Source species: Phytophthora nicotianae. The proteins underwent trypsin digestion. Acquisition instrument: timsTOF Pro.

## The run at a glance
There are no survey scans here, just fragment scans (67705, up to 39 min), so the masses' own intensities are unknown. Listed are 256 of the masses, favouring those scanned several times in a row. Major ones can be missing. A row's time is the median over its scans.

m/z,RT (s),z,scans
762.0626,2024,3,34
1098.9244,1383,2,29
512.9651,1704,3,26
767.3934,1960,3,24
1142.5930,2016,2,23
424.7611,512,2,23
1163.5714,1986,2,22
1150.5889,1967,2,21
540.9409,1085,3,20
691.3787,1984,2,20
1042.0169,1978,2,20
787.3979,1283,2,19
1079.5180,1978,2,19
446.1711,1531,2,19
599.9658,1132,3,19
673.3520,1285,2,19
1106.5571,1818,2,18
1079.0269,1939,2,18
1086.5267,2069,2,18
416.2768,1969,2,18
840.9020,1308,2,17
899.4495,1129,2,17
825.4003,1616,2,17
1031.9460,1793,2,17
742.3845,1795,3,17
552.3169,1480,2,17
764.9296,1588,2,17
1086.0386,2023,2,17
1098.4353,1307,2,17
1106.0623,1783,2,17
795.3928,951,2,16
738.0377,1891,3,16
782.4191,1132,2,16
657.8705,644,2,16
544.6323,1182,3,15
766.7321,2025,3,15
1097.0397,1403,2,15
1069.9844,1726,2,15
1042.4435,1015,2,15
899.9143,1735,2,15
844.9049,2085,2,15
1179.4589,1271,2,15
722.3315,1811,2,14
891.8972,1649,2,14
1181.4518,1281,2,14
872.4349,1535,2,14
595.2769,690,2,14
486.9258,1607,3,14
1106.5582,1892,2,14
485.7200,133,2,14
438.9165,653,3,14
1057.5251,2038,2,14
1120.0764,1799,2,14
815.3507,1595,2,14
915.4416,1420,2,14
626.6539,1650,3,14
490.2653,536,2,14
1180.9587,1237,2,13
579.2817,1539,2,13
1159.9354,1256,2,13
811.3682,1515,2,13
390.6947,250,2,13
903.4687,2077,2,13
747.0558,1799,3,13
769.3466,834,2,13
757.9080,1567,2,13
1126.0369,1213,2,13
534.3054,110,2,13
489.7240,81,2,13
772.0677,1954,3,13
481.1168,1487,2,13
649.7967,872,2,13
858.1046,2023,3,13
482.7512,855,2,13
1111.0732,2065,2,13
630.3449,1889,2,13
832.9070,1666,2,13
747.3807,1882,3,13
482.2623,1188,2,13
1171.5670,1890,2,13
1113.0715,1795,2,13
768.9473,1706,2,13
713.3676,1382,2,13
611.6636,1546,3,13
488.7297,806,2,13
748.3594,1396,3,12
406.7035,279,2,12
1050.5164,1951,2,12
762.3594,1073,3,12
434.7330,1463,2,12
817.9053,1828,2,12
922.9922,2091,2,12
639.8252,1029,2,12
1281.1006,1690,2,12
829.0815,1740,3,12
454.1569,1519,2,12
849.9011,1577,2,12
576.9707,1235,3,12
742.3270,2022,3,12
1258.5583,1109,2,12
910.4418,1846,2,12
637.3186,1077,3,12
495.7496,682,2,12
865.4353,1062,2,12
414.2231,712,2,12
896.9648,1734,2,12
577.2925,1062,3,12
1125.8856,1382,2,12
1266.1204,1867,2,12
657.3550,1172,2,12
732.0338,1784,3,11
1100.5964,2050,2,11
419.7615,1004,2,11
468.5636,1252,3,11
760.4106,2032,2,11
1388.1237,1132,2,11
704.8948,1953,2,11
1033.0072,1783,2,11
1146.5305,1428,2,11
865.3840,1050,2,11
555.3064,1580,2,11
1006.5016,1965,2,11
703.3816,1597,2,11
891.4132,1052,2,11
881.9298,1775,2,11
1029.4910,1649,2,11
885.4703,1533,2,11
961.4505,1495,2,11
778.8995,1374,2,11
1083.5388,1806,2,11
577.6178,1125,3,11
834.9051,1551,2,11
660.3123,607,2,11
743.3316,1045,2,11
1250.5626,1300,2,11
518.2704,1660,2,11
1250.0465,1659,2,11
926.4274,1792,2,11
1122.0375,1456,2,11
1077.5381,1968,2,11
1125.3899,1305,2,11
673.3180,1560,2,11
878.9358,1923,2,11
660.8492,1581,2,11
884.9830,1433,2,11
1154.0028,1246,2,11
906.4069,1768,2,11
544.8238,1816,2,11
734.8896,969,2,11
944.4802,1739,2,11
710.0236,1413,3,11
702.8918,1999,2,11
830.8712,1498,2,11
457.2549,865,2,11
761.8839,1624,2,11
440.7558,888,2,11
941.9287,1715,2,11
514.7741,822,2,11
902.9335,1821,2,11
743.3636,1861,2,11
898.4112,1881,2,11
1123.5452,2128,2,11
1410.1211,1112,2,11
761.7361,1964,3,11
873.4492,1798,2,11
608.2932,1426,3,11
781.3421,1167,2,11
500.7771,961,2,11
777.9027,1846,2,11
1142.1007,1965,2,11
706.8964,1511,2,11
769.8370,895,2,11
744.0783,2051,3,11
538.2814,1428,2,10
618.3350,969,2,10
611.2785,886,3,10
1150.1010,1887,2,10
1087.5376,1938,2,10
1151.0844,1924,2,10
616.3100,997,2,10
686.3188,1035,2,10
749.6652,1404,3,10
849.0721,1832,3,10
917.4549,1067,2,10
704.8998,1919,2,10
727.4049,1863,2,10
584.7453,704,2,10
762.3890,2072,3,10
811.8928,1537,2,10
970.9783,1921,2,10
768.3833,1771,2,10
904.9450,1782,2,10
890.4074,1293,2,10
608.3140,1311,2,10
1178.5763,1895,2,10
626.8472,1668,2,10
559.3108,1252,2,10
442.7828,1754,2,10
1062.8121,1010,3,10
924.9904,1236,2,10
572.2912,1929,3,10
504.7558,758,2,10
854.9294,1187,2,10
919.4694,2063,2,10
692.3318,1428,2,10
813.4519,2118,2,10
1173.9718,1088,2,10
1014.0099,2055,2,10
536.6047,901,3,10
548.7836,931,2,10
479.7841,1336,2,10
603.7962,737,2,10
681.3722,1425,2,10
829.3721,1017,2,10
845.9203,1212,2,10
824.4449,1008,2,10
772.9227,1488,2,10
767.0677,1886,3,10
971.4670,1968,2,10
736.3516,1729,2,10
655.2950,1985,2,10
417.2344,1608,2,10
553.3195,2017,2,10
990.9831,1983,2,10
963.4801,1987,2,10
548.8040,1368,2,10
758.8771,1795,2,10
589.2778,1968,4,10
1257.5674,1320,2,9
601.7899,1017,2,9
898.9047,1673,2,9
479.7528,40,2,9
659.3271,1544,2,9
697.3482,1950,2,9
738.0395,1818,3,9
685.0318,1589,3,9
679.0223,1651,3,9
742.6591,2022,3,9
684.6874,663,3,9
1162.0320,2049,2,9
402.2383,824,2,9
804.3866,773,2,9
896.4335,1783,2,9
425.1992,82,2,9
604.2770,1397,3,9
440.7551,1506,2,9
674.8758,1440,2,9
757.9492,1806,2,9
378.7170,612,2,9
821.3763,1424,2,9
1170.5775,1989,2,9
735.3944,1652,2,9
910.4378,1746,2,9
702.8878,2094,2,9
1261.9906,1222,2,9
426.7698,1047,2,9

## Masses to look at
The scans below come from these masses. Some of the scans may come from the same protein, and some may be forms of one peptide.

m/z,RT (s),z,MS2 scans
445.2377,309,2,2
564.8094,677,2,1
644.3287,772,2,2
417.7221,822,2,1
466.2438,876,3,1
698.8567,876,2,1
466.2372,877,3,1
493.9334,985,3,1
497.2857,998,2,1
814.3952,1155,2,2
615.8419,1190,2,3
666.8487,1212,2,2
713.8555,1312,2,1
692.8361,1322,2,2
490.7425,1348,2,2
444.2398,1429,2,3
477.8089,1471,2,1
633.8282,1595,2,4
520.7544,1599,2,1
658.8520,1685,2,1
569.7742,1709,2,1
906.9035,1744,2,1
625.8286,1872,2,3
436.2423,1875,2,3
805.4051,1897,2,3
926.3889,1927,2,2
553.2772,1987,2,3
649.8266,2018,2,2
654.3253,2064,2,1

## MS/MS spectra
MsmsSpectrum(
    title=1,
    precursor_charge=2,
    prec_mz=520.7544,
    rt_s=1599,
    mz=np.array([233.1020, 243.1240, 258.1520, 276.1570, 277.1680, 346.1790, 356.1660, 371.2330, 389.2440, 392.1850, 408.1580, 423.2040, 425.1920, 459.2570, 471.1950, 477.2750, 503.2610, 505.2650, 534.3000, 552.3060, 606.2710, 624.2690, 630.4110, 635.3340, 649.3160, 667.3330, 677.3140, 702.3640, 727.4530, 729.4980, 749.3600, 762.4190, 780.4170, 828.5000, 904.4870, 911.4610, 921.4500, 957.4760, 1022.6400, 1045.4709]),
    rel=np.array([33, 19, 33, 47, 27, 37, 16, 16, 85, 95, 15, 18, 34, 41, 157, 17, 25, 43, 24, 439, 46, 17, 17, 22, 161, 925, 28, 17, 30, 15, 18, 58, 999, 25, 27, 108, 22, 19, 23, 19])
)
Peak labels: {"276.1570": "y2", "346.1790": "a3", "356.1660": "b3-18", "371.2330": "y3-18", "389.2440": "y3", "392.1850": "int. LDY", "471.1950": "b4-18", "505.2650": "int. LDYL", "534.3000": "y4-18", "552.3060": "y4", "667.3330": "y5", "780.4170": "y6", "911.4610": "y7"}
ID: EMLDYLEK
P(correct): 0.99
Source protein: RGS domain-containing protein (L917_15525, W2KJF5)

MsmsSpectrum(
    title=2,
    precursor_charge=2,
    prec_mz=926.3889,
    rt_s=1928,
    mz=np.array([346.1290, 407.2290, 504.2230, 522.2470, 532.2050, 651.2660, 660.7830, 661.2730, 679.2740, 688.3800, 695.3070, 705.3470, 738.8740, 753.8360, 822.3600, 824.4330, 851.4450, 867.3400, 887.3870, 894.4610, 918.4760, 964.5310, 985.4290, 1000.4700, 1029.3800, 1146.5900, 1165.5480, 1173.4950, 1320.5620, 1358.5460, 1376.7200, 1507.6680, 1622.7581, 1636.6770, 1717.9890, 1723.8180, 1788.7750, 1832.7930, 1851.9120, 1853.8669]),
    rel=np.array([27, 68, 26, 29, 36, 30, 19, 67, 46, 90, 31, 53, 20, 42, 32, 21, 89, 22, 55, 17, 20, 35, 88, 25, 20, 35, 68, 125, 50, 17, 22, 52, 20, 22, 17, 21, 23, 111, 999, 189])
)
Peak labels: {"346.1290": "b3", "407.2290": "y3", "522.2470": "y4", "532.2050": "b4", "660.7830": "y11(2+)", "661.2730": "b5-18", "679.2740": "b5", "753.8360": "y12(2+)", "822.3600": "y7", "867.3400": "b7", "985.4290": "y8", "1173.4950": "y10", "1320.5620": "y11"}
ID: ESEWFGMYQDGDPYK
P(correct): 0.99
Source protein: Palmitoyl-protein thioesterase 1 (L914_16363, W2G2N6)

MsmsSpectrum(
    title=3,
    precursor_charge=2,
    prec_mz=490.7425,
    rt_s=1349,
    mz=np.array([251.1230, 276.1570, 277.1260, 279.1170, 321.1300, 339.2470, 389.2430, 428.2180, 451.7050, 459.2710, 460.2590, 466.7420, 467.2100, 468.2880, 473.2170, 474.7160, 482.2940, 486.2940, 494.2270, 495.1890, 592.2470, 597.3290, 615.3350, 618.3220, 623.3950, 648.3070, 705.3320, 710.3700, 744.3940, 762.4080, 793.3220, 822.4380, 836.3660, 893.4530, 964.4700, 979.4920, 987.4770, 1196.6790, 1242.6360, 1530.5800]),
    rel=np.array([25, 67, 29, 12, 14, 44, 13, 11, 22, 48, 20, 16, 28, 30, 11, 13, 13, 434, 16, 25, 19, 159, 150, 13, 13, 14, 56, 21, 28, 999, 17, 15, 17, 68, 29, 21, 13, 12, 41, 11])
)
Peak labels: {"251.1230": "int. MF-28", "276.1570": "y2", "279.1170": "int. MF", "389.2430": "y3", "468.2880": "y4-18", "486.2940": "y4", "495.1890": "b4", "592.2470": "b5", "597.3290": "y5-18", "615.3350": "y5", "705.3320": "b6", "744.3940": "y6-18", "762.4080": "y6", "893.4530": "y7"}
ID: SMFEPIKE
P(correct): 0.99
Source protein: RGS domain-containing protein (L917_15525, W2KJF5)

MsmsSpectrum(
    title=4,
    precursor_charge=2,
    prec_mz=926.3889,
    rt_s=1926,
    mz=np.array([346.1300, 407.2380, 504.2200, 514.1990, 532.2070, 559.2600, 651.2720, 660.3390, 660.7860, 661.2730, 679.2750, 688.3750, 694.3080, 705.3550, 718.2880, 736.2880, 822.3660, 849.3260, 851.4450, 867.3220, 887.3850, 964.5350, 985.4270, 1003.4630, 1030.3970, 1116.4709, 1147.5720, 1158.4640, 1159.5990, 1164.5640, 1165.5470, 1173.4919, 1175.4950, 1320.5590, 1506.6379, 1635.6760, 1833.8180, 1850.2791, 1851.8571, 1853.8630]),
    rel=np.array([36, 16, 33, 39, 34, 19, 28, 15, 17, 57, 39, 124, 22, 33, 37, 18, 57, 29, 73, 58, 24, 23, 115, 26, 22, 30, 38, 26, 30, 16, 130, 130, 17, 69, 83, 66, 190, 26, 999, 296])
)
The same precursor as scan 2 and at about the same time. The peaks in common include that scan's b3, b4, b5, y7, y8, y10, y11 and y11(2+).
Peak labels: {"346.1300": "b3", "514.1990": "b4-18", "532.2070": "b4", "660.7860": "y11(2+)", "661.2730": "b5-18", "679.2750": "b5", "694.3080": "y6", "718.2880": "b6-18", "736.2880": "b6", "822.3660": "y7", "849.3260": "b7-18", "985.4270": "y8", "1030.3970": "b8", "1116.4709": "y9", "1158.4640": "b9", "1173.4919": "y10", "1320.5590": "y11", "1506.6379": "y12", "1635.6760": "y13"}
ID: ESEWFGMYQDGDPYK
P(correct): 0.99
Source protein: Palmitoyl-protein thioesterase 1 (L914_16363, W2G2N6)

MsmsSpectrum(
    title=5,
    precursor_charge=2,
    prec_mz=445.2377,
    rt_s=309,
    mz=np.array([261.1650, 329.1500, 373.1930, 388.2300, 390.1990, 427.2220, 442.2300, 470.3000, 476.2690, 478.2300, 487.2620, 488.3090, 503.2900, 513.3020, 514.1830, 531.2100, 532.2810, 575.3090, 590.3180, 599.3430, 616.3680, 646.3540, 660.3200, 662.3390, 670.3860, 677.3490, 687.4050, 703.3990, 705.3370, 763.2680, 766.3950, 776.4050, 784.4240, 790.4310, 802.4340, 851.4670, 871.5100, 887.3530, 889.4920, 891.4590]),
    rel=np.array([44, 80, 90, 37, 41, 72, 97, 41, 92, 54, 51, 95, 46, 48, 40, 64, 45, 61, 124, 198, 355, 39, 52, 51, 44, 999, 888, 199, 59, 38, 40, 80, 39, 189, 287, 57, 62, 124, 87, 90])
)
Peak labels: {"442.2300": "int. AQEI", "470.3000": "y4-18", "488.3090": "y4", "514.1830": "b5-17", "531.2100": "b5", "599.3430": "y5-17", "616.3680": "y5", "687.4050": "y6", "784.4240": "y7-18", "802.4340": "y7"}
ID: SDAQEIVK
P(correct): 0.95
Source protein: D-threonine aldolase (AM587_10010820, W2G5I8)
Probably mixed in: VISSIENK (2+), giving y3 390.1990, y5 590.3180, y6 677.3490, y7 790.4310

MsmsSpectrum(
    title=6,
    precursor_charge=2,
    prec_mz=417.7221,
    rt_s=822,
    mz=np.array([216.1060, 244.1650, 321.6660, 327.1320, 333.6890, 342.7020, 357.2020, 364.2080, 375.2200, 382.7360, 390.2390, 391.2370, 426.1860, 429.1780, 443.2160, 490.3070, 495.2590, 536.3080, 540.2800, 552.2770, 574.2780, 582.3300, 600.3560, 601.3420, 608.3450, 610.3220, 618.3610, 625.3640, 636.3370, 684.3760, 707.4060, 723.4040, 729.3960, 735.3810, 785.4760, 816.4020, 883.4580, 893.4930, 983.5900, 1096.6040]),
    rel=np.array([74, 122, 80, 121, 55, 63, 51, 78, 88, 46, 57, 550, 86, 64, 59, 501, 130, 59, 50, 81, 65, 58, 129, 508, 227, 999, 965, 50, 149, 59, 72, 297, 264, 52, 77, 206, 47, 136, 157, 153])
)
Peak labels: {"244.1650": "y2", "327.1320": "b3-18", "391.2370": "y3", "490.3070": "y4", "601.3420": "y5-17", "618.3610": "y5"}
ID: DTQVFPK
P(correct): 0.98
Source protein: Palmitoyl-protein thioesterase 1 (L914_16363, W2G2N6)

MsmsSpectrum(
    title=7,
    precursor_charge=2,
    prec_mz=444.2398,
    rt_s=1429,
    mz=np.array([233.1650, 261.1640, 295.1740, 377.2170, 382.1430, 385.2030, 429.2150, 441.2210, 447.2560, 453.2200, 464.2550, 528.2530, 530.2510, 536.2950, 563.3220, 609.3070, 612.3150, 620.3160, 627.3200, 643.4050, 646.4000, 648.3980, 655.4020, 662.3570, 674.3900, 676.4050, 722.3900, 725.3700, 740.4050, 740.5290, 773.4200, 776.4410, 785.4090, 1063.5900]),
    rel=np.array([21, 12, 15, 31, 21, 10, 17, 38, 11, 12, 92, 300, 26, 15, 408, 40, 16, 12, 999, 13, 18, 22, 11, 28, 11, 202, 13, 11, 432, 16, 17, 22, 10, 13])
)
Peak labels: {"233.1650": "a2", "261.1640": "b2", "382.1430": "int. SM[Oxidation]F", "441.2210": "y3", "447.2560": "b4", "464.2550": "y4-64", "528.2530": "y4", "563.3220": "y5-64", "609.3070": "y5-18", "627.3200": "y5", "676.4050": "y6-64", "722.3900": "y6-18", "740.4050": "y6"}
ID: FLVSM[Oxidation]FK
P(correct): 0.99
Source protein: D-threonine aldolase (AM587_10010820, W2G5I8)

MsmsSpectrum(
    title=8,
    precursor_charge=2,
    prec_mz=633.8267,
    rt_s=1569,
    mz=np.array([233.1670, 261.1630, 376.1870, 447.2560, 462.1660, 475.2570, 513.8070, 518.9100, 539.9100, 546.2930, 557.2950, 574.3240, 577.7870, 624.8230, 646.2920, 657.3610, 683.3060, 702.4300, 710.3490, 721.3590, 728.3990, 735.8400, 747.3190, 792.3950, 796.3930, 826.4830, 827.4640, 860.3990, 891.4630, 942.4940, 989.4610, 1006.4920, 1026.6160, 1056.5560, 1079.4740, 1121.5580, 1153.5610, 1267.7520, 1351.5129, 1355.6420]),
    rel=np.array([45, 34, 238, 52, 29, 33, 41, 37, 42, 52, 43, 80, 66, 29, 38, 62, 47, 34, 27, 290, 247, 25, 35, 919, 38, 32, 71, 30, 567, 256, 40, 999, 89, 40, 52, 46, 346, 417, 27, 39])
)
Peak labels: {"233.1670": "a2", "261.1630": "b2", "376.1870": "b3", "462.1660": "int. AM[Oxidation]QD", "475.2570": "b4", "546.2930": "b5", "557.2950": "y5-17", "574.3240": "y5", "624.8230": "prec-18(2+)", "657.3610": "y6-64", "721.3590": "y6", "728.3990": "y7-64", "792.3950": "y7", "827.4640": "y8-64", "891.4630": "y8", "942.4940": "y9-64", "989.4610": "y9-17", "1006.4920": "y9", "1153.5610": "y10"}
ID: LFDVAM[Oxidation]QDAIK
P(correct): 0.99
Source protein: RGS domain-containing protein (L917_15525, W2KJF5)

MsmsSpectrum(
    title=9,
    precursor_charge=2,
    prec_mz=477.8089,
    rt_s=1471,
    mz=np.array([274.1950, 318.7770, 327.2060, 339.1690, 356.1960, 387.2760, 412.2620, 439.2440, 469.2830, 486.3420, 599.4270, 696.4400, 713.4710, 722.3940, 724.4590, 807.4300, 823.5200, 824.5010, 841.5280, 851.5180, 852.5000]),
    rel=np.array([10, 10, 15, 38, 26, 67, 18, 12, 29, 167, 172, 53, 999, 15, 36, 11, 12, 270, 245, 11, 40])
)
Peak labels: {"327.2060": "int. NLV", "339.1690": "b3-17", "356.1960": "b3", "387.2760": "y3", "469.2830": "b4", "486.3420": "y4", "599.4270": "y5", "696.4400": "y6-17", "713.4710": "y6", "824.5010": "y7-17", "841.5280": "y7"}
ID: LQNLVLVR
P(correct): 0.99
Source protein: Palmitoyl-protein thioesterase 1 (L914_16363, W2G2N6)

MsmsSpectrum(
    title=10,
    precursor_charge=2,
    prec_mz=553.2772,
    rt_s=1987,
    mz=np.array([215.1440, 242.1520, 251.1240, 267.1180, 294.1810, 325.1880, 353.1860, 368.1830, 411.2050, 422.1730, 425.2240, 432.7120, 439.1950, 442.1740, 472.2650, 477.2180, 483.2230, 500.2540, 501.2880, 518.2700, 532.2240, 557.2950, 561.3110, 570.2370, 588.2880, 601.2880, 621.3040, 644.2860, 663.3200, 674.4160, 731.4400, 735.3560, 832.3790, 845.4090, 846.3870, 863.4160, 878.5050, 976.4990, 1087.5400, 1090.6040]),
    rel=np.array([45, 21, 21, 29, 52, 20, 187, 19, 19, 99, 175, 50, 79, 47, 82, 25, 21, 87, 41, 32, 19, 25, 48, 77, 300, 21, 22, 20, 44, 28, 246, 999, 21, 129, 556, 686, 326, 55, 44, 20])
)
Peak labels: {"242.1520": "int. LQ", "294.1810": "y2", "353.1860": "b3-18", "368.1830": "y5(2+)", "425.2240": "y3", "500.2540": "b4-18", "570.2370": "int. QFYM", "588.2880": "y4", "663.3200": "b5-18", "735.3560": "y5", "846.3870": "y6-17", "863.4160": "y6", "976.4990": "y7"}
ID: ELQFYMFK
P(correct): 0.99
Source protein: D-threonine aldolase (AM587_10010820, W2G5I8)

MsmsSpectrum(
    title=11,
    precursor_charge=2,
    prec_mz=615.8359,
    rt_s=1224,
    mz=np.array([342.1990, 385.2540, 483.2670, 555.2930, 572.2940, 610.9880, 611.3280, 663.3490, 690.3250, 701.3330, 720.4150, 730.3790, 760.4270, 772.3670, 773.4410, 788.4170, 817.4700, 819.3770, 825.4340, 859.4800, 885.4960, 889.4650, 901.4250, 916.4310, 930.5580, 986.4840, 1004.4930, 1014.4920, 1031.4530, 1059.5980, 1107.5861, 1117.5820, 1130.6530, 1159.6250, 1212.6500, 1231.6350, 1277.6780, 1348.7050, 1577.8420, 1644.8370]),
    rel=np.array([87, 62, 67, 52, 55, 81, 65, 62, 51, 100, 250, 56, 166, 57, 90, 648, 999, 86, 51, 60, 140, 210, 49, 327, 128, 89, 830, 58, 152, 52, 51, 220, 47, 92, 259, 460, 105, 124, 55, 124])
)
Peak labels: {"788.4170": "y8", "889.4650": "y9", "986.4840": "y10-18", "1004.4930": "y10", "1117.5820": "y11"}
ID: ILDTPSAIDASK
P(correct): 0.90
Source protein: ABC transporter B family member 2 (AM587_10013557, A0A0W8D8C0)

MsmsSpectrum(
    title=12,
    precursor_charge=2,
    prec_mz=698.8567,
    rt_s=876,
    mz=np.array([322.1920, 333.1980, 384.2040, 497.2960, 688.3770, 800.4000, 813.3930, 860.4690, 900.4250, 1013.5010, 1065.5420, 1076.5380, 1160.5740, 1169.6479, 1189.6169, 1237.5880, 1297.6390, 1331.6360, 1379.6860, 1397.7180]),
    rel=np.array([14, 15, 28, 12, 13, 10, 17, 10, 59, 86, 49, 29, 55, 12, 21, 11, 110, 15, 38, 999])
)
Peak labels: {"384.2040": "b3", "497.2960": "b4", "800.4000": "b7", "813.3930": "y7", "900.4250": "y8", "1013.5010": "y9", "1160.5740": "y10", "1297.6390": "y11"}
ID: VHFLSTDGDHLR
P(correct): 0.99
Source protein: Palmitoyl-protein thioesterase 1 (L914_16363, W2G2N6)

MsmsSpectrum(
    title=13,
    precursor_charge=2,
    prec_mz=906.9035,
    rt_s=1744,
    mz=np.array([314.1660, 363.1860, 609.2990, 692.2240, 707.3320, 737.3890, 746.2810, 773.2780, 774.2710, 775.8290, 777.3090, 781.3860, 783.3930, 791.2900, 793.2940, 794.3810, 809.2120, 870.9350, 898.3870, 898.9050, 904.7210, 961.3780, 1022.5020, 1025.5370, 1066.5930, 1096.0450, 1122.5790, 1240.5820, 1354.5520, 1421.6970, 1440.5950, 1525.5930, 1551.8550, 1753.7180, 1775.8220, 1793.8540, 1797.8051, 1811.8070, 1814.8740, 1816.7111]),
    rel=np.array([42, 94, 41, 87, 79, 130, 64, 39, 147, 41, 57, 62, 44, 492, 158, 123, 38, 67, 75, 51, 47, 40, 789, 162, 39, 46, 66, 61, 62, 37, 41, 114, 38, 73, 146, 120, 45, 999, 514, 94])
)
Peak labels: {"363.1860": "y3", "692.2240": "b6", "737.3890": "y6", "773.2780": "b7-18", "774.2710": "b7-17", "791.2900": "b7", "898.3870": "prec-17(2+)", "1022.5020": "y9", "1421.6970": "y13"}
ID: DM[Oxidation]EGNEVPGMFQVESK
P(correct): 0.90
Source protein: D-threonine aldolase (AM587_10010820, W2G5I8)

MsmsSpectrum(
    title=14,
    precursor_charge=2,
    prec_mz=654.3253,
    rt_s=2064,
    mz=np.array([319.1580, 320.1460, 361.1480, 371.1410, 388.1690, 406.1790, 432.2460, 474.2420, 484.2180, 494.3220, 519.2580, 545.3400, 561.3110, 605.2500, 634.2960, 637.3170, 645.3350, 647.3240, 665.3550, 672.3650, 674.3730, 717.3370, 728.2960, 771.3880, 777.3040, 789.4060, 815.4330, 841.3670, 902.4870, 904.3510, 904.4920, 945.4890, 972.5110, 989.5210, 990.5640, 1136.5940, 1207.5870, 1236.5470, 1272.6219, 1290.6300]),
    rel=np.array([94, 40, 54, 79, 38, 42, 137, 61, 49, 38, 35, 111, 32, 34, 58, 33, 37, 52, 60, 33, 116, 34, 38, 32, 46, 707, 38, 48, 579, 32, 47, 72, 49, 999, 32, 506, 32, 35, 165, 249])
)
Peak labels: {"319.1580": "y3", "388.1690": "b4-18", "406.1790": "b4", "432.2460": "y4", "519.2580": "b5", "545.3400": "y5", "634.2960": "b6", "645.3350": "prec-18(2+)", "674.3730": "y6", "771.3880": "y7-18", "789.4060": "y7", "902.4870": "y8", "972.5110": "y9-17", "989.5210": "y9", "1136.5940": "y10"}
ID: GNFSLDEILGDK
P(correct): 0.99
Source protein: RGS domain-containing protein (L917_15525, W2KJF5)

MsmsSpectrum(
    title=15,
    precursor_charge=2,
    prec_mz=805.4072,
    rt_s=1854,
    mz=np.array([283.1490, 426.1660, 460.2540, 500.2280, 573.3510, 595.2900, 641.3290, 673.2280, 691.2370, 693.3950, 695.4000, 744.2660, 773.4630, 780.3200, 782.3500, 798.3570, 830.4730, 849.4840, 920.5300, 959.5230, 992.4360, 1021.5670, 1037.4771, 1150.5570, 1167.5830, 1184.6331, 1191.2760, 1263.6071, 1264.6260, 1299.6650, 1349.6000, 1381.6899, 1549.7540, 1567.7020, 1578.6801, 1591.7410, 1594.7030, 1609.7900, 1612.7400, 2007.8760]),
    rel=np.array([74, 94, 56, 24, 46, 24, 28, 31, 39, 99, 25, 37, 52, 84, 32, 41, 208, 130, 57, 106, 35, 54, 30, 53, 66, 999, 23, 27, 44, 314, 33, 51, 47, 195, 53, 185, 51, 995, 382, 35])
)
Peak labels: {"283.1490": "a2", "426.1660": "b3", "460.2540": "y4", "641.3290": "y12-18(2+)", "773.4630": "y7", "780.3200": "b6", "830.4730": "y8", "959.5230": "y9", "1037.4771": "b9", "1150.5570": "b10", "1167.5830": "y11-17", "1184.6331": "y11", "1263.6071": "b11", "1299.6650": "y12", "1609.7900": "prec"}
ID: FYDPQEGSILLDGR
P(correct): 0.90
Source protein: ABC transporter B family member 2 (AM587_10013557, A0A0W8D8C0)
Probably mixed in: DESEETAGVSQLFAK (2+), giving y6 693.3950, y8 849.4840, y9 920.5300, y10 1021.5670

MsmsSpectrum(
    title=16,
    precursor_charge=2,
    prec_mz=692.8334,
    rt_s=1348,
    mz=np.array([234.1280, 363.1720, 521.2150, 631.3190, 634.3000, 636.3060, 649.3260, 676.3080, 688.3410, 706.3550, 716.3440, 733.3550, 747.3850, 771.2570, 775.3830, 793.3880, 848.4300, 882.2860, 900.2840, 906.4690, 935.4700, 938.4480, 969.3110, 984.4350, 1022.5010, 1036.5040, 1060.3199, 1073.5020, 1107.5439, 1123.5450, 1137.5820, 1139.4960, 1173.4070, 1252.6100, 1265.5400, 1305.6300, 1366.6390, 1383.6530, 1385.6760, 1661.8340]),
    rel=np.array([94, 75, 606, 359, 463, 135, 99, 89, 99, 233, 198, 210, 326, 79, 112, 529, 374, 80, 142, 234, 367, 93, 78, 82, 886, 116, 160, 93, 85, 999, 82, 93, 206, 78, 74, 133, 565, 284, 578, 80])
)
Peak labels: {"234.1280": "a2", "363.1720": "b3", "521.2150": "y4", "634.3000": "y5", "733.3550": "b7-18", "747.3850": "y6", "848.4300": "y7", "935.4700": "y8", "1022.5010": "y9", "1123.5450": "y10", "1252.6100": "y11-18"}
ID: NFTSSTLIGEC[Carbamidomethyl]R
P(correct): 0.99
Source protein: Extended synaptotagmin-1 (AM587_10014272, W2IRC4)

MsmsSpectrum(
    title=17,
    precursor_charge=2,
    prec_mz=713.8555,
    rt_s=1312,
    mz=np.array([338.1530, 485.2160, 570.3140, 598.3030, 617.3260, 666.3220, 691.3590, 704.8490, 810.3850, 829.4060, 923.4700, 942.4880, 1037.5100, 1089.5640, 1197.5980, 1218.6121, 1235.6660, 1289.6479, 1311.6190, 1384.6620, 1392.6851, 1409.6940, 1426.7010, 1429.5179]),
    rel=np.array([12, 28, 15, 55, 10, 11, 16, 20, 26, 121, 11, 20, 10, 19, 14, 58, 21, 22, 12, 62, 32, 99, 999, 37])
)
Peak labels: {"338.1530": "b3", "485.2160": "b4", "598.3030": "b5", "617.3260": "y5", "704.8490": "prec-18(2+)", "810.3850": "b7", "829.4060": "y7", "923.4700": "b8", "942.4880": "y8", "1037.5100": "b9", "1089.5640": "y9", "1218.6121": "y10", "1289.6479": "y11", "1426.7010": "prec"}
ID: HAEFLPDLNNEK
P(correct): 0.99
Source protein: Palmitoyl-protein thioesterase 1 (L914_16363, W2G2N6)

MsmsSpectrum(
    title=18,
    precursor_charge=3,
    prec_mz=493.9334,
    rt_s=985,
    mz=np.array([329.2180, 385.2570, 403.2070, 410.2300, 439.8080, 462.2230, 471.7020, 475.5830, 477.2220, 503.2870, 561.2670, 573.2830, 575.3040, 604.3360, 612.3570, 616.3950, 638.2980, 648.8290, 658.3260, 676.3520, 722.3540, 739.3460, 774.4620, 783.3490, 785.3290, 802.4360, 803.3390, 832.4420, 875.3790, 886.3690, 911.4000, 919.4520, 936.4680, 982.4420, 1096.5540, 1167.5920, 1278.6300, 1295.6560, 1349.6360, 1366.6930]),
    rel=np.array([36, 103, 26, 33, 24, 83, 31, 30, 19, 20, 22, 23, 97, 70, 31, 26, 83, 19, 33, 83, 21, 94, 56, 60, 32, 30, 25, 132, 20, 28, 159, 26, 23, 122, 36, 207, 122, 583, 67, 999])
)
Peak labels: {"385.2570": "y3", "410.2300": "y6(2+)", "575.3040": "y9-18(2+)", "1096.5540": "y8", "1167.5920": "y9", "1278.6300": "y10-17", "1295.6560": "y10", "1366.6930": "y11"}
ID: IAQANYYRDPLR
P(correct): 0.98
Source protein: Palmitoyl-protein thioesterase 1 (L914_16363, W2G2N6)

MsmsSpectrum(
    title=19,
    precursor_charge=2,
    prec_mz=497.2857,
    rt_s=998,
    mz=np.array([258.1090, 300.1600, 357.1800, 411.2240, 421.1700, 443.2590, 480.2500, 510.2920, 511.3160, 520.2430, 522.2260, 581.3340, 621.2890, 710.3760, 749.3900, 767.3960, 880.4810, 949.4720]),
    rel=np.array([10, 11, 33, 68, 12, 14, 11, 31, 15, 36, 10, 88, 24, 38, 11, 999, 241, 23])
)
Peak labels: {"258.1090": "int. GEA", "357.1800": "int. GEAV", "411.2240": "y3", "510.2920": "y4", "581.3340": "y5", "710.3760": "y6", "749.3900": "y7-18", "767.3960": "y7", "880.4810": "y8"}
ID: LIGEAVYTK
P(correct): 0.99
Source protein: Palmitoyl-protein thioesterase 1 (L914_16363, W2G2N6)

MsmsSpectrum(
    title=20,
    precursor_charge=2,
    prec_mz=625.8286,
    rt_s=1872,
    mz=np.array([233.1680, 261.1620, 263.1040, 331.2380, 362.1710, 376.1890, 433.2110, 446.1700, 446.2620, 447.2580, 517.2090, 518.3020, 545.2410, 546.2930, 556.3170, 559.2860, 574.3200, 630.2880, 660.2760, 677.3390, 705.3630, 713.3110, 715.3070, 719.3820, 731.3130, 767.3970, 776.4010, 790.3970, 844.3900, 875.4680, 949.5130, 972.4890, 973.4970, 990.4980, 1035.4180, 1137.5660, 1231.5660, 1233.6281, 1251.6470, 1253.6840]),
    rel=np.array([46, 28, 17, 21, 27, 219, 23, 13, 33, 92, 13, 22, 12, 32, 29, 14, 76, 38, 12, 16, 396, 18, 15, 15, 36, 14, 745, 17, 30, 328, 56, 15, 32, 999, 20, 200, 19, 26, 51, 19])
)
Compared with scan 8, this peptide measures about 16.00 Da lighter. The peaks in common include scan 8's b2, b3, b5 and y5. Moved by the same mass: that scan's y6 to 705.3630, y7 to 776.4010, y8 to 875.4680, y9 to 990.4980, y10 to 1137.5660.
Peak labels: {"233.1680": "a2", "261.1620": "b2", "263.1040": "int. FD", "331.2380": "y3", "362.1710": "int. FDV", "376.1890": "b3", "433.2110": "int. FDVA", "446.1700": "int. AMQD", "446.2620": "y4", "518.3020": "a5", "546.2930": "b5", "556.3170": "y5-18", "574.3200": "y5", "677.3390": "b6", "705.3630": "y6", "776.4010": "y7", "875.4680": "y8", "972.4890": "y9-18", "990.4980": "y9", "1137.5660": "y10"}
ID: LFDVAMQDAIK
P(correct): 0.99
Source protein: RGS domain-containing protein (L917_15525, W2KJF5)

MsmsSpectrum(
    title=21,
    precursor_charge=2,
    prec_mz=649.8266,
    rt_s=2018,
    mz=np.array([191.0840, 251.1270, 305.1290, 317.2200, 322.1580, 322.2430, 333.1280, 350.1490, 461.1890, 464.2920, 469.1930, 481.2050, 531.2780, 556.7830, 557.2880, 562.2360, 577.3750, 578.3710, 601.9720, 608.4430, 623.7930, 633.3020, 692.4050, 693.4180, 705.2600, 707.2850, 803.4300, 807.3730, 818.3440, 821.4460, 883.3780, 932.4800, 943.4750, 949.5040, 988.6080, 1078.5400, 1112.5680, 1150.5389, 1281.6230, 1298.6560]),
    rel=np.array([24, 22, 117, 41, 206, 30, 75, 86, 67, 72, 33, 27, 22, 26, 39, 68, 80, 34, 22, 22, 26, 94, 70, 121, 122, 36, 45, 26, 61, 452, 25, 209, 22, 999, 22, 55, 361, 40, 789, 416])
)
Peak labels: {"317.2200": "y3", "322.1580": "a2", "350.1490": "b2", "461.1890": "b3-17", "464.2920": "y4", "556.7830": "y9(2+)", "577.3750": "y5", "692.4050": "y6", "705.2600": "b5-17", "803.4300": "y7-18", "818.3440": "b6-17", "821.4460": "y7", "932.4800": "y8-17", "949.5040": "y8", "1112.5680": "y9", "1298.6560": "prec"}
ID: WYQEDLFGLK
P(correct): 0.99
Source protein: Palmitoyl-protein thioesterase 1 (L914_16363, W2G2N6)

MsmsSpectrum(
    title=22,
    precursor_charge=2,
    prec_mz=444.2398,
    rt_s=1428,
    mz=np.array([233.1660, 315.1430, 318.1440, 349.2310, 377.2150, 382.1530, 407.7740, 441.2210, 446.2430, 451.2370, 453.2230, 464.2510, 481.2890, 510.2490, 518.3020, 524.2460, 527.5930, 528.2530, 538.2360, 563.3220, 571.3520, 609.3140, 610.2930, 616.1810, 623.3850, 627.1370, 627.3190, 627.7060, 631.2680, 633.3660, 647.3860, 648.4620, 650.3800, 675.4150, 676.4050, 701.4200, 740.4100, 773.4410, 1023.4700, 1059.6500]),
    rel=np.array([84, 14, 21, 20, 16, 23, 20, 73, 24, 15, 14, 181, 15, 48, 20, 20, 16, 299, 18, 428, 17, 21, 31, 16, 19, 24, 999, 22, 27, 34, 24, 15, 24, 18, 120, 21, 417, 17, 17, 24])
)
The same precursor as scan 7 and at about the same time. Recurring here: that scan's y3, y4, y5 and y6.
Peak labels: {"233.1660": "a2", "441.2210": "y3", "464.2510": "y4-64", "528.2530": "y4", "563.3220": "y5-64", "609.3140": "y5-18", "610.2930": "y5-17", "627.3190": "y5", "676.4050": "y6-64", "740.4100": "y6"}
ID: FLVSM[Oxidation]FK
P(correct): 0.98
Source protein: D-threonine aldolase (AM587_10010820, W2G5I8)

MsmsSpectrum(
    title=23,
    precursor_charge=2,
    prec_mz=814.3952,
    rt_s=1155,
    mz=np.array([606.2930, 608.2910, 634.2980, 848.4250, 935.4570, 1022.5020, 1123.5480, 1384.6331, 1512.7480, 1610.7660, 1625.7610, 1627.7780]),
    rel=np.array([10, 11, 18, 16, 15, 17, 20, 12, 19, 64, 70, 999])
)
Relative to scan 16, the neutral mass is about 243.12 Da heavier. The peaks in common include that scan's y5, y7, y8, y9 and y10. Moved by the same mass: scan 16's b3 to 606.2930 (b5 here).
Peak labels: {"606.2930": "b5", "634.2980": "y5", "848.4250": "y7", "935.4570": "y8", "1022.5020": "y9", "1123.5480": "y10", "1384.6331": "y12", "1512.7480": "y13", "1627.7780": "prec"}
ID: DKNFTSSTLIGEC[Carbamidomethyl]R
P(correct): 0.90
Source protein: Extended synaptotagmin-1 (AM587_10014272, W2IRC4)

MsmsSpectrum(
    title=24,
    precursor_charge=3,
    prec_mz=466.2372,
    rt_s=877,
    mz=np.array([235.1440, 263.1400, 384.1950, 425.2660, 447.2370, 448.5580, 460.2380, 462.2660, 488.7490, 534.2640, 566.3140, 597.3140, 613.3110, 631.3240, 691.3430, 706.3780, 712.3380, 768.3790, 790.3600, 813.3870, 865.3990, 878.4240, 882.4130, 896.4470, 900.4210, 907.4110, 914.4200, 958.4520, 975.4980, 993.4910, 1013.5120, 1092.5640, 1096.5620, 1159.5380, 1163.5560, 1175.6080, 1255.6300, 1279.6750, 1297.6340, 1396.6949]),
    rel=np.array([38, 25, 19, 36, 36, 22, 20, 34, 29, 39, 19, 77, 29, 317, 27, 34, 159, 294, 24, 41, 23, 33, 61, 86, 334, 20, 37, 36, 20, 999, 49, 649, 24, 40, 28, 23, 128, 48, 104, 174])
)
Same neutral mass as scan 12, at another charge and at about the same time. The peaks in common include that scan's y7, y8, y9 and y11.
Peak labels: {"425.2660": "y3", "460.2380": "prec-18(3+)", "566.3140": "b5-18", "597.3140": "y5", "712.3380": "y6", "813.3870": "y7", "882.4130": "y8-18", "900.4210": "y8", "1013.5120": "y9", "1297.6340": "y11", "1396.6949": "prec"}
ID: VHFLSTDGDHLR
P(correct): 0.99
Source protein: Palmitoyl-protein thioesterase 1 (L914_16363, W2G2N6)

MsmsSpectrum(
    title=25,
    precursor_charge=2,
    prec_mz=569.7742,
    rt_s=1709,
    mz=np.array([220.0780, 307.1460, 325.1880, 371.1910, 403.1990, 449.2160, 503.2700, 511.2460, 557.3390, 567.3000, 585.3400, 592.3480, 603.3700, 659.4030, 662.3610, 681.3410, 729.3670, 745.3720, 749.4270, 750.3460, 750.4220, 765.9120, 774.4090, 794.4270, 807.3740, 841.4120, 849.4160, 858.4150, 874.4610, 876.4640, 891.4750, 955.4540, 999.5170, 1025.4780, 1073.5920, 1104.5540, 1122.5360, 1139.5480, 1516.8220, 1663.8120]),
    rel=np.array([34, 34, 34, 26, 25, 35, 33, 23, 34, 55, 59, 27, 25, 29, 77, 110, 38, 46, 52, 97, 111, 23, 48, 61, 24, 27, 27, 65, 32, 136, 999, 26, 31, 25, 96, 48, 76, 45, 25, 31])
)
Peak labels: {"220.0780": "a2", "307.1460": "y2", "325.1880": "int. PLN", "403.1990": "y3-17", "567.3000": "y4", "585.3400": "int. PLNFI", "681.3410": "y5", "745.3720": "int. PLNFIC[Carbamidomethyl]", "794.4270": "y6", "874.4610": "y7-17", "891.4750": "y7"}
ID: C[Carbamidomethyl]SPLNFIC[Carbamidomethyl]K
P(correct): 0.99
Source protein: Palmitoyl-protein thioesterase 1 (L914_16363, W2G2N6)

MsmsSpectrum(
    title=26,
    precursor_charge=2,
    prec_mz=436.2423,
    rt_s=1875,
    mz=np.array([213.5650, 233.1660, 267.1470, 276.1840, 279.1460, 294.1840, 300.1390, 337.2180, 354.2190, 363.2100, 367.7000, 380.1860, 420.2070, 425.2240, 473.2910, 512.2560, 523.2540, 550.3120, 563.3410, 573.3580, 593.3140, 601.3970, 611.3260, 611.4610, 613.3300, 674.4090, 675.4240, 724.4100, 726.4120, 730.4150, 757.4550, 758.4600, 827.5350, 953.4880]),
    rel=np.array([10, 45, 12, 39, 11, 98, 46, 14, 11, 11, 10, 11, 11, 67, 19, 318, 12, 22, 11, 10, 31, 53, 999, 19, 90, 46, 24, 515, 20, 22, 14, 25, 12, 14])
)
Compared with scan 7, the neutral mass is about 16.00 Da lighter. Moved by the same mass: that scan's y3 to 425.2240, y4 to 512.2560, y5 to 611.3260, y6 to 724.4100.
Peak labels: {"233.1660": "a2", "294.1840": "y2", "425.2240": "y3", "512.2560": "y4", "593.3140": "y5-18", "611.3260": "y5", "724.4100": "y6"}
ID: FLVSMFK
P(correct): 0.99
Source protein: D-threonine aldolase (AM587_10010820, W2G5I8)

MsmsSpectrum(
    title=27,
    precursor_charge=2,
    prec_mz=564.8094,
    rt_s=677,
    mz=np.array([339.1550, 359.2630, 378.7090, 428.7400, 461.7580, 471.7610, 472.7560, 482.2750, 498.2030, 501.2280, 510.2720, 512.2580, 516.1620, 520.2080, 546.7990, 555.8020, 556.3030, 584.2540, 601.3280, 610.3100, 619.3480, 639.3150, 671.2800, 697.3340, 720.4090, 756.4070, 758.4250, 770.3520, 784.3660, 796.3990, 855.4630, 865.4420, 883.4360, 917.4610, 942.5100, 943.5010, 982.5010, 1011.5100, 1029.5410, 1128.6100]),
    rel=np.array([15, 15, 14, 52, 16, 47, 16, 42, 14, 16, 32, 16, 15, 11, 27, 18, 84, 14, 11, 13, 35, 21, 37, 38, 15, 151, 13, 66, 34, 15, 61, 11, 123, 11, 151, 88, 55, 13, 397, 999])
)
Peak labels: {"359.2630": "y3", "378.7090": "y6(2+)", "471.7610": "y8(2+)", "482.2750": "a5", "510.2720": "b5", "555.8020": "prec-18(2+)", "556.3030": "prec-17(2+)", "619.3480": "y5", "639.3150": "b6", "756.4070": "y6", "770.3520": "b7", "855.4630": "y7", "883.4360": "b8", "942.5100": "y8", "982.5010": "b9", "1029.5410": "y9", "1128.6100": "prec"}
ID: VSSVHEMIVK
P(correct): 0.99
Source protein: RGS domain-containing protein (L917_15525, W2KJF5)

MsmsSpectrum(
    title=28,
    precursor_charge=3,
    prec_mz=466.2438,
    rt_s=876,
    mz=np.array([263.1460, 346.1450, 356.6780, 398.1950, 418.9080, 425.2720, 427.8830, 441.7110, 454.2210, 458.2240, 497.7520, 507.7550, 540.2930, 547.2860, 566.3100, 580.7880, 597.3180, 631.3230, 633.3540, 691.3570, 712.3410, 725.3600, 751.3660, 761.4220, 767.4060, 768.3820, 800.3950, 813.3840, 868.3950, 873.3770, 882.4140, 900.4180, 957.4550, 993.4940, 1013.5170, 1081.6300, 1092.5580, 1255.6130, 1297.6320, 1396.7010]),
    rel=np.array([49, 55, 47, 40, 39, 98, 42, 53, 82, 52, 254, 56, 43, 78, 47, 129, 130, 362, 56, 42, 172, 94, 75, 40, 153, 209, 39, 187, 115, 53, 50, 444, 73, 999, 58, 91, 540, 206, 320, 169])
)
Same neutral mass as scan 12, at another charge and at about the same time. The peaks in common include that scan's b7, y7, y8, y9 and y11.
Peak labels: {"356.6780": "y6(2+)", "398.1950": "y7-18(2+)", "441.7110": "y8-18(2+)", "540.2930": "y4", "566.3100": "b5-18", "580.7880": "y10(2+)", "597.3180": "y5", "712.3410": "y6", "800.3950": "b7", "813.3840": "y7", "882.4140": "y8-18", "900.4180": "y8", "1013.5170": "y9", "1297.6320": "y11", "1396.7010": "prec"}
ID: VHFLSTDGDHLR
P(correct): 0.90
Source protein: Palmitoyl-protein thioesterase 1 (L914_16363, W2G2N6)

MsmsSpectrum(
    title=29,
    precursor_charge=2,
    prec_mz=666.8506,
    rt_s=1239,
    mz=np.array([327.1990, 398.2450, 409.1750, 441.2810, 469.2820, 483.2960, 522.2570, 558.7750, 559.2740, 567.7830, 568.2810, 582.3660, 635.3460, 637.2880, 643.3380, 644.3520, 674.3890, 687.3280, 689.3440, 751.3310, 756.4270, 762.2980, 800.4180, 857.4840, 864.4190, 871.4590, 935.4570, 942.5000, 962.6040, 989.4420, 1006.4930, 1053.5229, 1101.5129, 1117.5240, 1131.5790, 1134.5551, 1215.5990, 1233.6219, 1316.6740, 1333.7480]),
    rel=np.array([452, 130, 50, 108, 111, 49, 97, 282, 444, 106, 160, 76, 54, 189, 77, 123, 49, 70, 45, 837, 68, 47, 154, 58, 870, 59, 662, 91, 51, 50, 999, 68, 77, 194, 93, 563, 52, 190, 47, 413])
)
Peak labels: {"327.1990": "b3", "398.2450": "b4", "409.1750": "y3", "469.2820": "b5", "522.2570": "y4", "558.7750": "y10-18(2+)", "559.2740": "y10-17(2+)", "567.7830": "y10(2+)", "582.3660": "b6", "637.2880": "y5", "751.3310": "y6", "800.4180": "y7-64", "864.4190": "y7", "871.4590": "y8-64", "935.4570": "y8", "942.5000": "y9-64", "1006.4930": "y9", "1053.5229": "b10-18", "1117.5240": "y10-17", "1134.5551": "y10", "1215.5990": "y11-18", "1233.6219": "y11"}
ID: VVQAALNDLM[Oxidation]DK
P(correct): 0.99
Source protein: ABC transporter B family member 2 (AM587_10013557, A0A0W8D8C0)

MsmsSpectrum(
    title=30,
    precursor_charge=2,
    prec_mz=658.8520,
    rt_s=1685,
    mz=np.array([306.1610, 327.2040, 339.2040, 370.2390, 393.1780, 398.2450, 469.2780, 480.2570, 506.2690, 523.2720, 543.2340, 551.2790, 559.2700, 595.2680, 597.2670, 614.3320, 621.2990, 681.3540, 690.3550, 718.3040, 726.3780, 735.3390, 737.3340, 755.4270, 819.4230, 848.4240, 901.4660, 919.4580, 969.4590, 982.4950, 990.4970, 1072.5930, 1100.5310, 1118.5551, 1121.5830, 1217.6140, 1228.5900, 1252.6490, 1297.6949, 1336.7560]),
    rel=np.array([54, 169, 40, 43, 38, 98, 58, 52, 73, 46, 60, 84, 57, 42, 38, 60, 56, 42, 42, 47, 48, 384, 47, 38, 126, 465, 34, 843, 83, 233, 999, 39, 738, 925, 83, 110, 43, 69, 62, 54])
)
Compared with scan 29, the neutral mass is about 16.00 Da lighter. The peaks in common include that scan's b3, b4 and b5. Moved by the same mass: that scan's y3 to 393.1780, y4 to 506.2690, y5 to 621.2990, y6 to 735.3390, y7 to 848.4240.
Peak labels: {"327.2040": "b3", "393.1780": "y3", "398.2450": "b4", "469.2780": "b5", "506.2690": "y4", "621.2990": "y5", "718.3040": "y6-17", "735.3390": "y6", "848.4240": "y7", "919.4580": "y8", "990.4970": "y9", "1100.5310": "y10-18", "1118.5551": "y10", "1217.6140": "y11"}
ID: VVQAALNDLMDK
P(correct): 0.99
Source protein: ABC transporter B family member 2 (AM587_10013557, A0A0W8D8C0)

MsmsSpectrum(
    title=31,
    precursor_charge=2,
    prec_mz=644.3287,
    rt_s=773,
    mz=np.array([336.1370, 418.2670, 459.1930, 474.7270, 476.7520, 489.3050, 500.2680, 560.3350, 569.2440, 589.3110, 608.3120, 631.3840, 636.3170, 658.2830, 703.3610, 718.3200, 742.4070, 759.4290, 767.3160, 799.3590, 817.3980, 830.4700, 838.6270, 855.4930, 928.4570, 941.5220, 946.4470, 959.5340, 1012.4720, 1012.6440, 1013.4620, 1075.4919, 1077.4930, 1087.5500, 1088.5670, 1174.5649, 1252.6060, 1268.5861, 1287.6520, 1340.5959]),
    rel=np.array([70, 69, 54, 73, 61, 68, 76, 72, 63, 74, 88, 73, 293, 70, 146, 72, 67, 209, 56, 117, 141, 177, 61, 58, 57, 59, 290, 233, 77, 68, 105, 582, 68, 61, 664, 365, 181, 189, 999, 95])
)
Peak labels: {"418.2670": "y4", "489.3050": "y5", "560.3350": "y6", "631.3840": "y7", "742.4070": "y8-17", "759.4290": "y8", "799.3590": "b8", "830.4700": "y9", "941.5220": "y10-18", "959.5340": "y10", "1088.5670": "y11", "1287.6520": "prec"}
ID: AQEEAQAAASALK
P(correct): 0.99
Source protein: ABC transporter B family member 2 (AM587_10013557, A0A0W8D8C0)

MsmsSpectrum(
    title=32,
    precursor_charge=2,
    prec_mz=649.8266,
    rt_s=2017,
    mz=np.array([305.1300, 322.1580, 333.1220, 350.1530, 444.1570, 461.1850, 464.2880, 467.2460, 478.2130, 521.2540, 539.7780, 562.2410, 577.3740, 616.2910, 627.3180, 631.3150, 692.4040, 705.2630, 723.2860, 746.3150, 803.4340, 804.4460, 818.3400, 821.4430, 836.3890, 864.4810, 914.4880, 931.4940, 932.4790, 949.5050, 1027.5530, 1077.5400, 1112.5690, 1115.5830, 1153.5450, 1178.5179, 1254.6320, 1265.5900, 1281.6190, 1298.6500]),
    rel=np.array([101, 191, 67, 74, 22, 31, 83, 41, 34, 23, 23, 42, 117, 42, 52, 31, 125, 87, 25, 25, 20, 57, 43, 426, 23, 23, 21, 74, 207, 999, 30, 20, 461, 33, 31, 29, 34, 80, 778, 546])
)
Same precursor as scan 21 and at about the same time. Recurring here: scan 21's b2, y4, y5, y6, y7, y8 and y9.
Peak labels: {"322.1580": "a2", "350.1530": "b2", "461.1850": "b3-17", "464.2880": "y4", "478.2130": "b3", "577.3740": "y5", "692.4040": "y6", "705.2630": "b5-17", "803.4340": "y7-18", "818.3400": "b6-17", "821.4430": "y7", "931.4940": "y8-18", "932.4790": "y8-17", "949.5050": "y8", "1112.5690": "y9", "1298.6500": "prec"}
ID: WYQEDLFGLK
P(correct): 0.99
Source protein: Palmitoyl-protein thioesterase 1 (L914_16363, W2G2N6)

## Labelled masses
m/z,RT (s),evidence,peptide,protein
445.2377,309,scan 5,SDAQEIVK,D-threonine aldolase (W2G5I8)
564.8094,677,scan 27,VSSVHEMIVK,RGS domain-containing protein (W2KJF5)
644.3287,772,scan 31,AQEEAQAAASALK,ABC transporter B family member 2 (A0A0W8D8C0)
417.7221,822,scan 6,DTQVFPK,Palmitoyl-protein thioesterase 1 (W2G2N6)
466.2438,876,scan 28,VHFLSTDGDHLR,Palmitoyl-protein thioesterase 1 (W2G2N6)
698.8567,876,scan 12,VHFLSTDGDHLR,Palmitoyl-protein thioesterase 1 (W2G2N6)
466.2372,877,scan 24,VHFLSTDGDHLR,Palmitoyl-protein thioesterase 1 (W2G2N6)
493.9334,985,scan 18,IAQANYYRDPLR,Palmitoyl-protein thioesterase 1 (W2G2N6)
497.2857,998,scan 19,LIGEAVYTK,Palmitoyl-protein thioesterase 1 (W2G2N6)
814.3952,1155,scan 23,DKNFTSSTLIGEC[Carbamidomethyl]R,Extended synaptotagmin-1 (W2IRC4)
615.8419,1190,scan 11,ILDTPSAIDASK,ABC transporter B family member 2 (A0A0W8D8C0)
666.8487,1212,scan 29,VVQAALNDLM[Oxidation]DK,ABC transporter B family member 2 (A0A0W8D8C0)
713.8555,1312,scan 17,HAEFLPDLNNEK,Palmitoyl-protein thioesterase 1 (W2G2N6)
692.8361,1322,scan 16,NFTSSTLIGEC[Carbamidomethyl]R,Extended synaptotagmin-1 (W2IRC4)
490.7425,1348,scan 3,SMFEPIKE,RGS domain-containing protein (W2KJF5)
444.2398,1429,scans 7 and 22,FLVSM[Oxidation]FK,D-threonine aldolase (W2G5I8)
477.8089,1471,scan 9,LQNLVLVR,Palmitoyl-protein thioesterase 1 (W2G2N6)
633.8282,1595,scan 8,LFDVAM[Oxidation]QDAIK,RGS domain-containing protein (W2KJF5)
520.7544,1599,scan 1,EMLDYLEK,RGS domain-containing protein (W2KJF5)
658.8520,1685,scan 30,VVQAALNDLMDK,ABC transporter B family member 2 (A0A0W8D8C0)
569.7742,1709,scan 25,C[Carbamidomethyl]SPLNFIC[Carbamidomethyl]K,Palmitoyl-protein thioesterase 1 (W2G2N6)
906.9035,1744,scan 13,DM[Oxidation]EGNEVPGMFQVESK,D-threonine aldolase (W2G5I8)
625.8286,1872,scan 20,LFDVAMQDAIK,RGS domain-containing protein (W2KJF5)
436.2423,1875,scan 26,FLVSMFK,D-threonine aldolase (W2G5I8)
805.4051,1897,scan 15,FYDPQEGSILLDGR,ABC transporter B family member 2 (A0A0W8D8C0)
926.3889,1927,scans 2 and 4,ESEWFGMYQDGDPYK,Palmitoyl-protein thioesterase 1 (W2G2N6)
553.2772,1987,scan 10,ELQFYMFK,D-threonine aldolase (W2G5I8)
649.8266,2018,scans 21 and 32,WYQEDLFGLK,Palmitoyl-protein thioesterase 1 (W2G2N6)
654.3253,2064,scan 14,GNFSLDEILGDK,RGS domain-containing protein (W2KJF5)

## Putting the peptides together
- Scans 1, 3, 8, 14, 20 and 27: 5 peptides of RGS domain-containing protein (L917_15525, W2KJF5). These scans cover residues 125-135, 158-167, 194-205, 210-217 and 285-292 of its 339 residues.
- Scans 2, 4, 6, 9, 12, 17, 18, 19, 21, 24, 25, 28 and 32: 9 peptides of Palmitoyl-protein thioesterase 1 (L914_16363, W2G2N6). These scans cover residues 194-202, 207-215, 221-232, 239-250, 264-271, 275-296, 306-315 and 323-334 of its 355 residues.
- Scans 5, 7, 10, 13, 22 and 26: 4 peptides of D-threonine aldolase (AM587_10010820, W2G5I8). These scans cover residues 25-40 and 124-146 of its 180 residues.
- Scans 11, 15, 29, 30 and 31: 4 peptides of ABC transporter B family member 2 (AM587_10013557, A0A0W8D8C0). These scans cover residues 368-379, 444-457, 569-580 and 1933-1945 of its 2579 residues.
- Scans 16 and 23: 2 peptides of Extended synaptotagmin-1 (AM587_10014272, W2IRC4). These scans cover residues 73-86 of its 328 residues.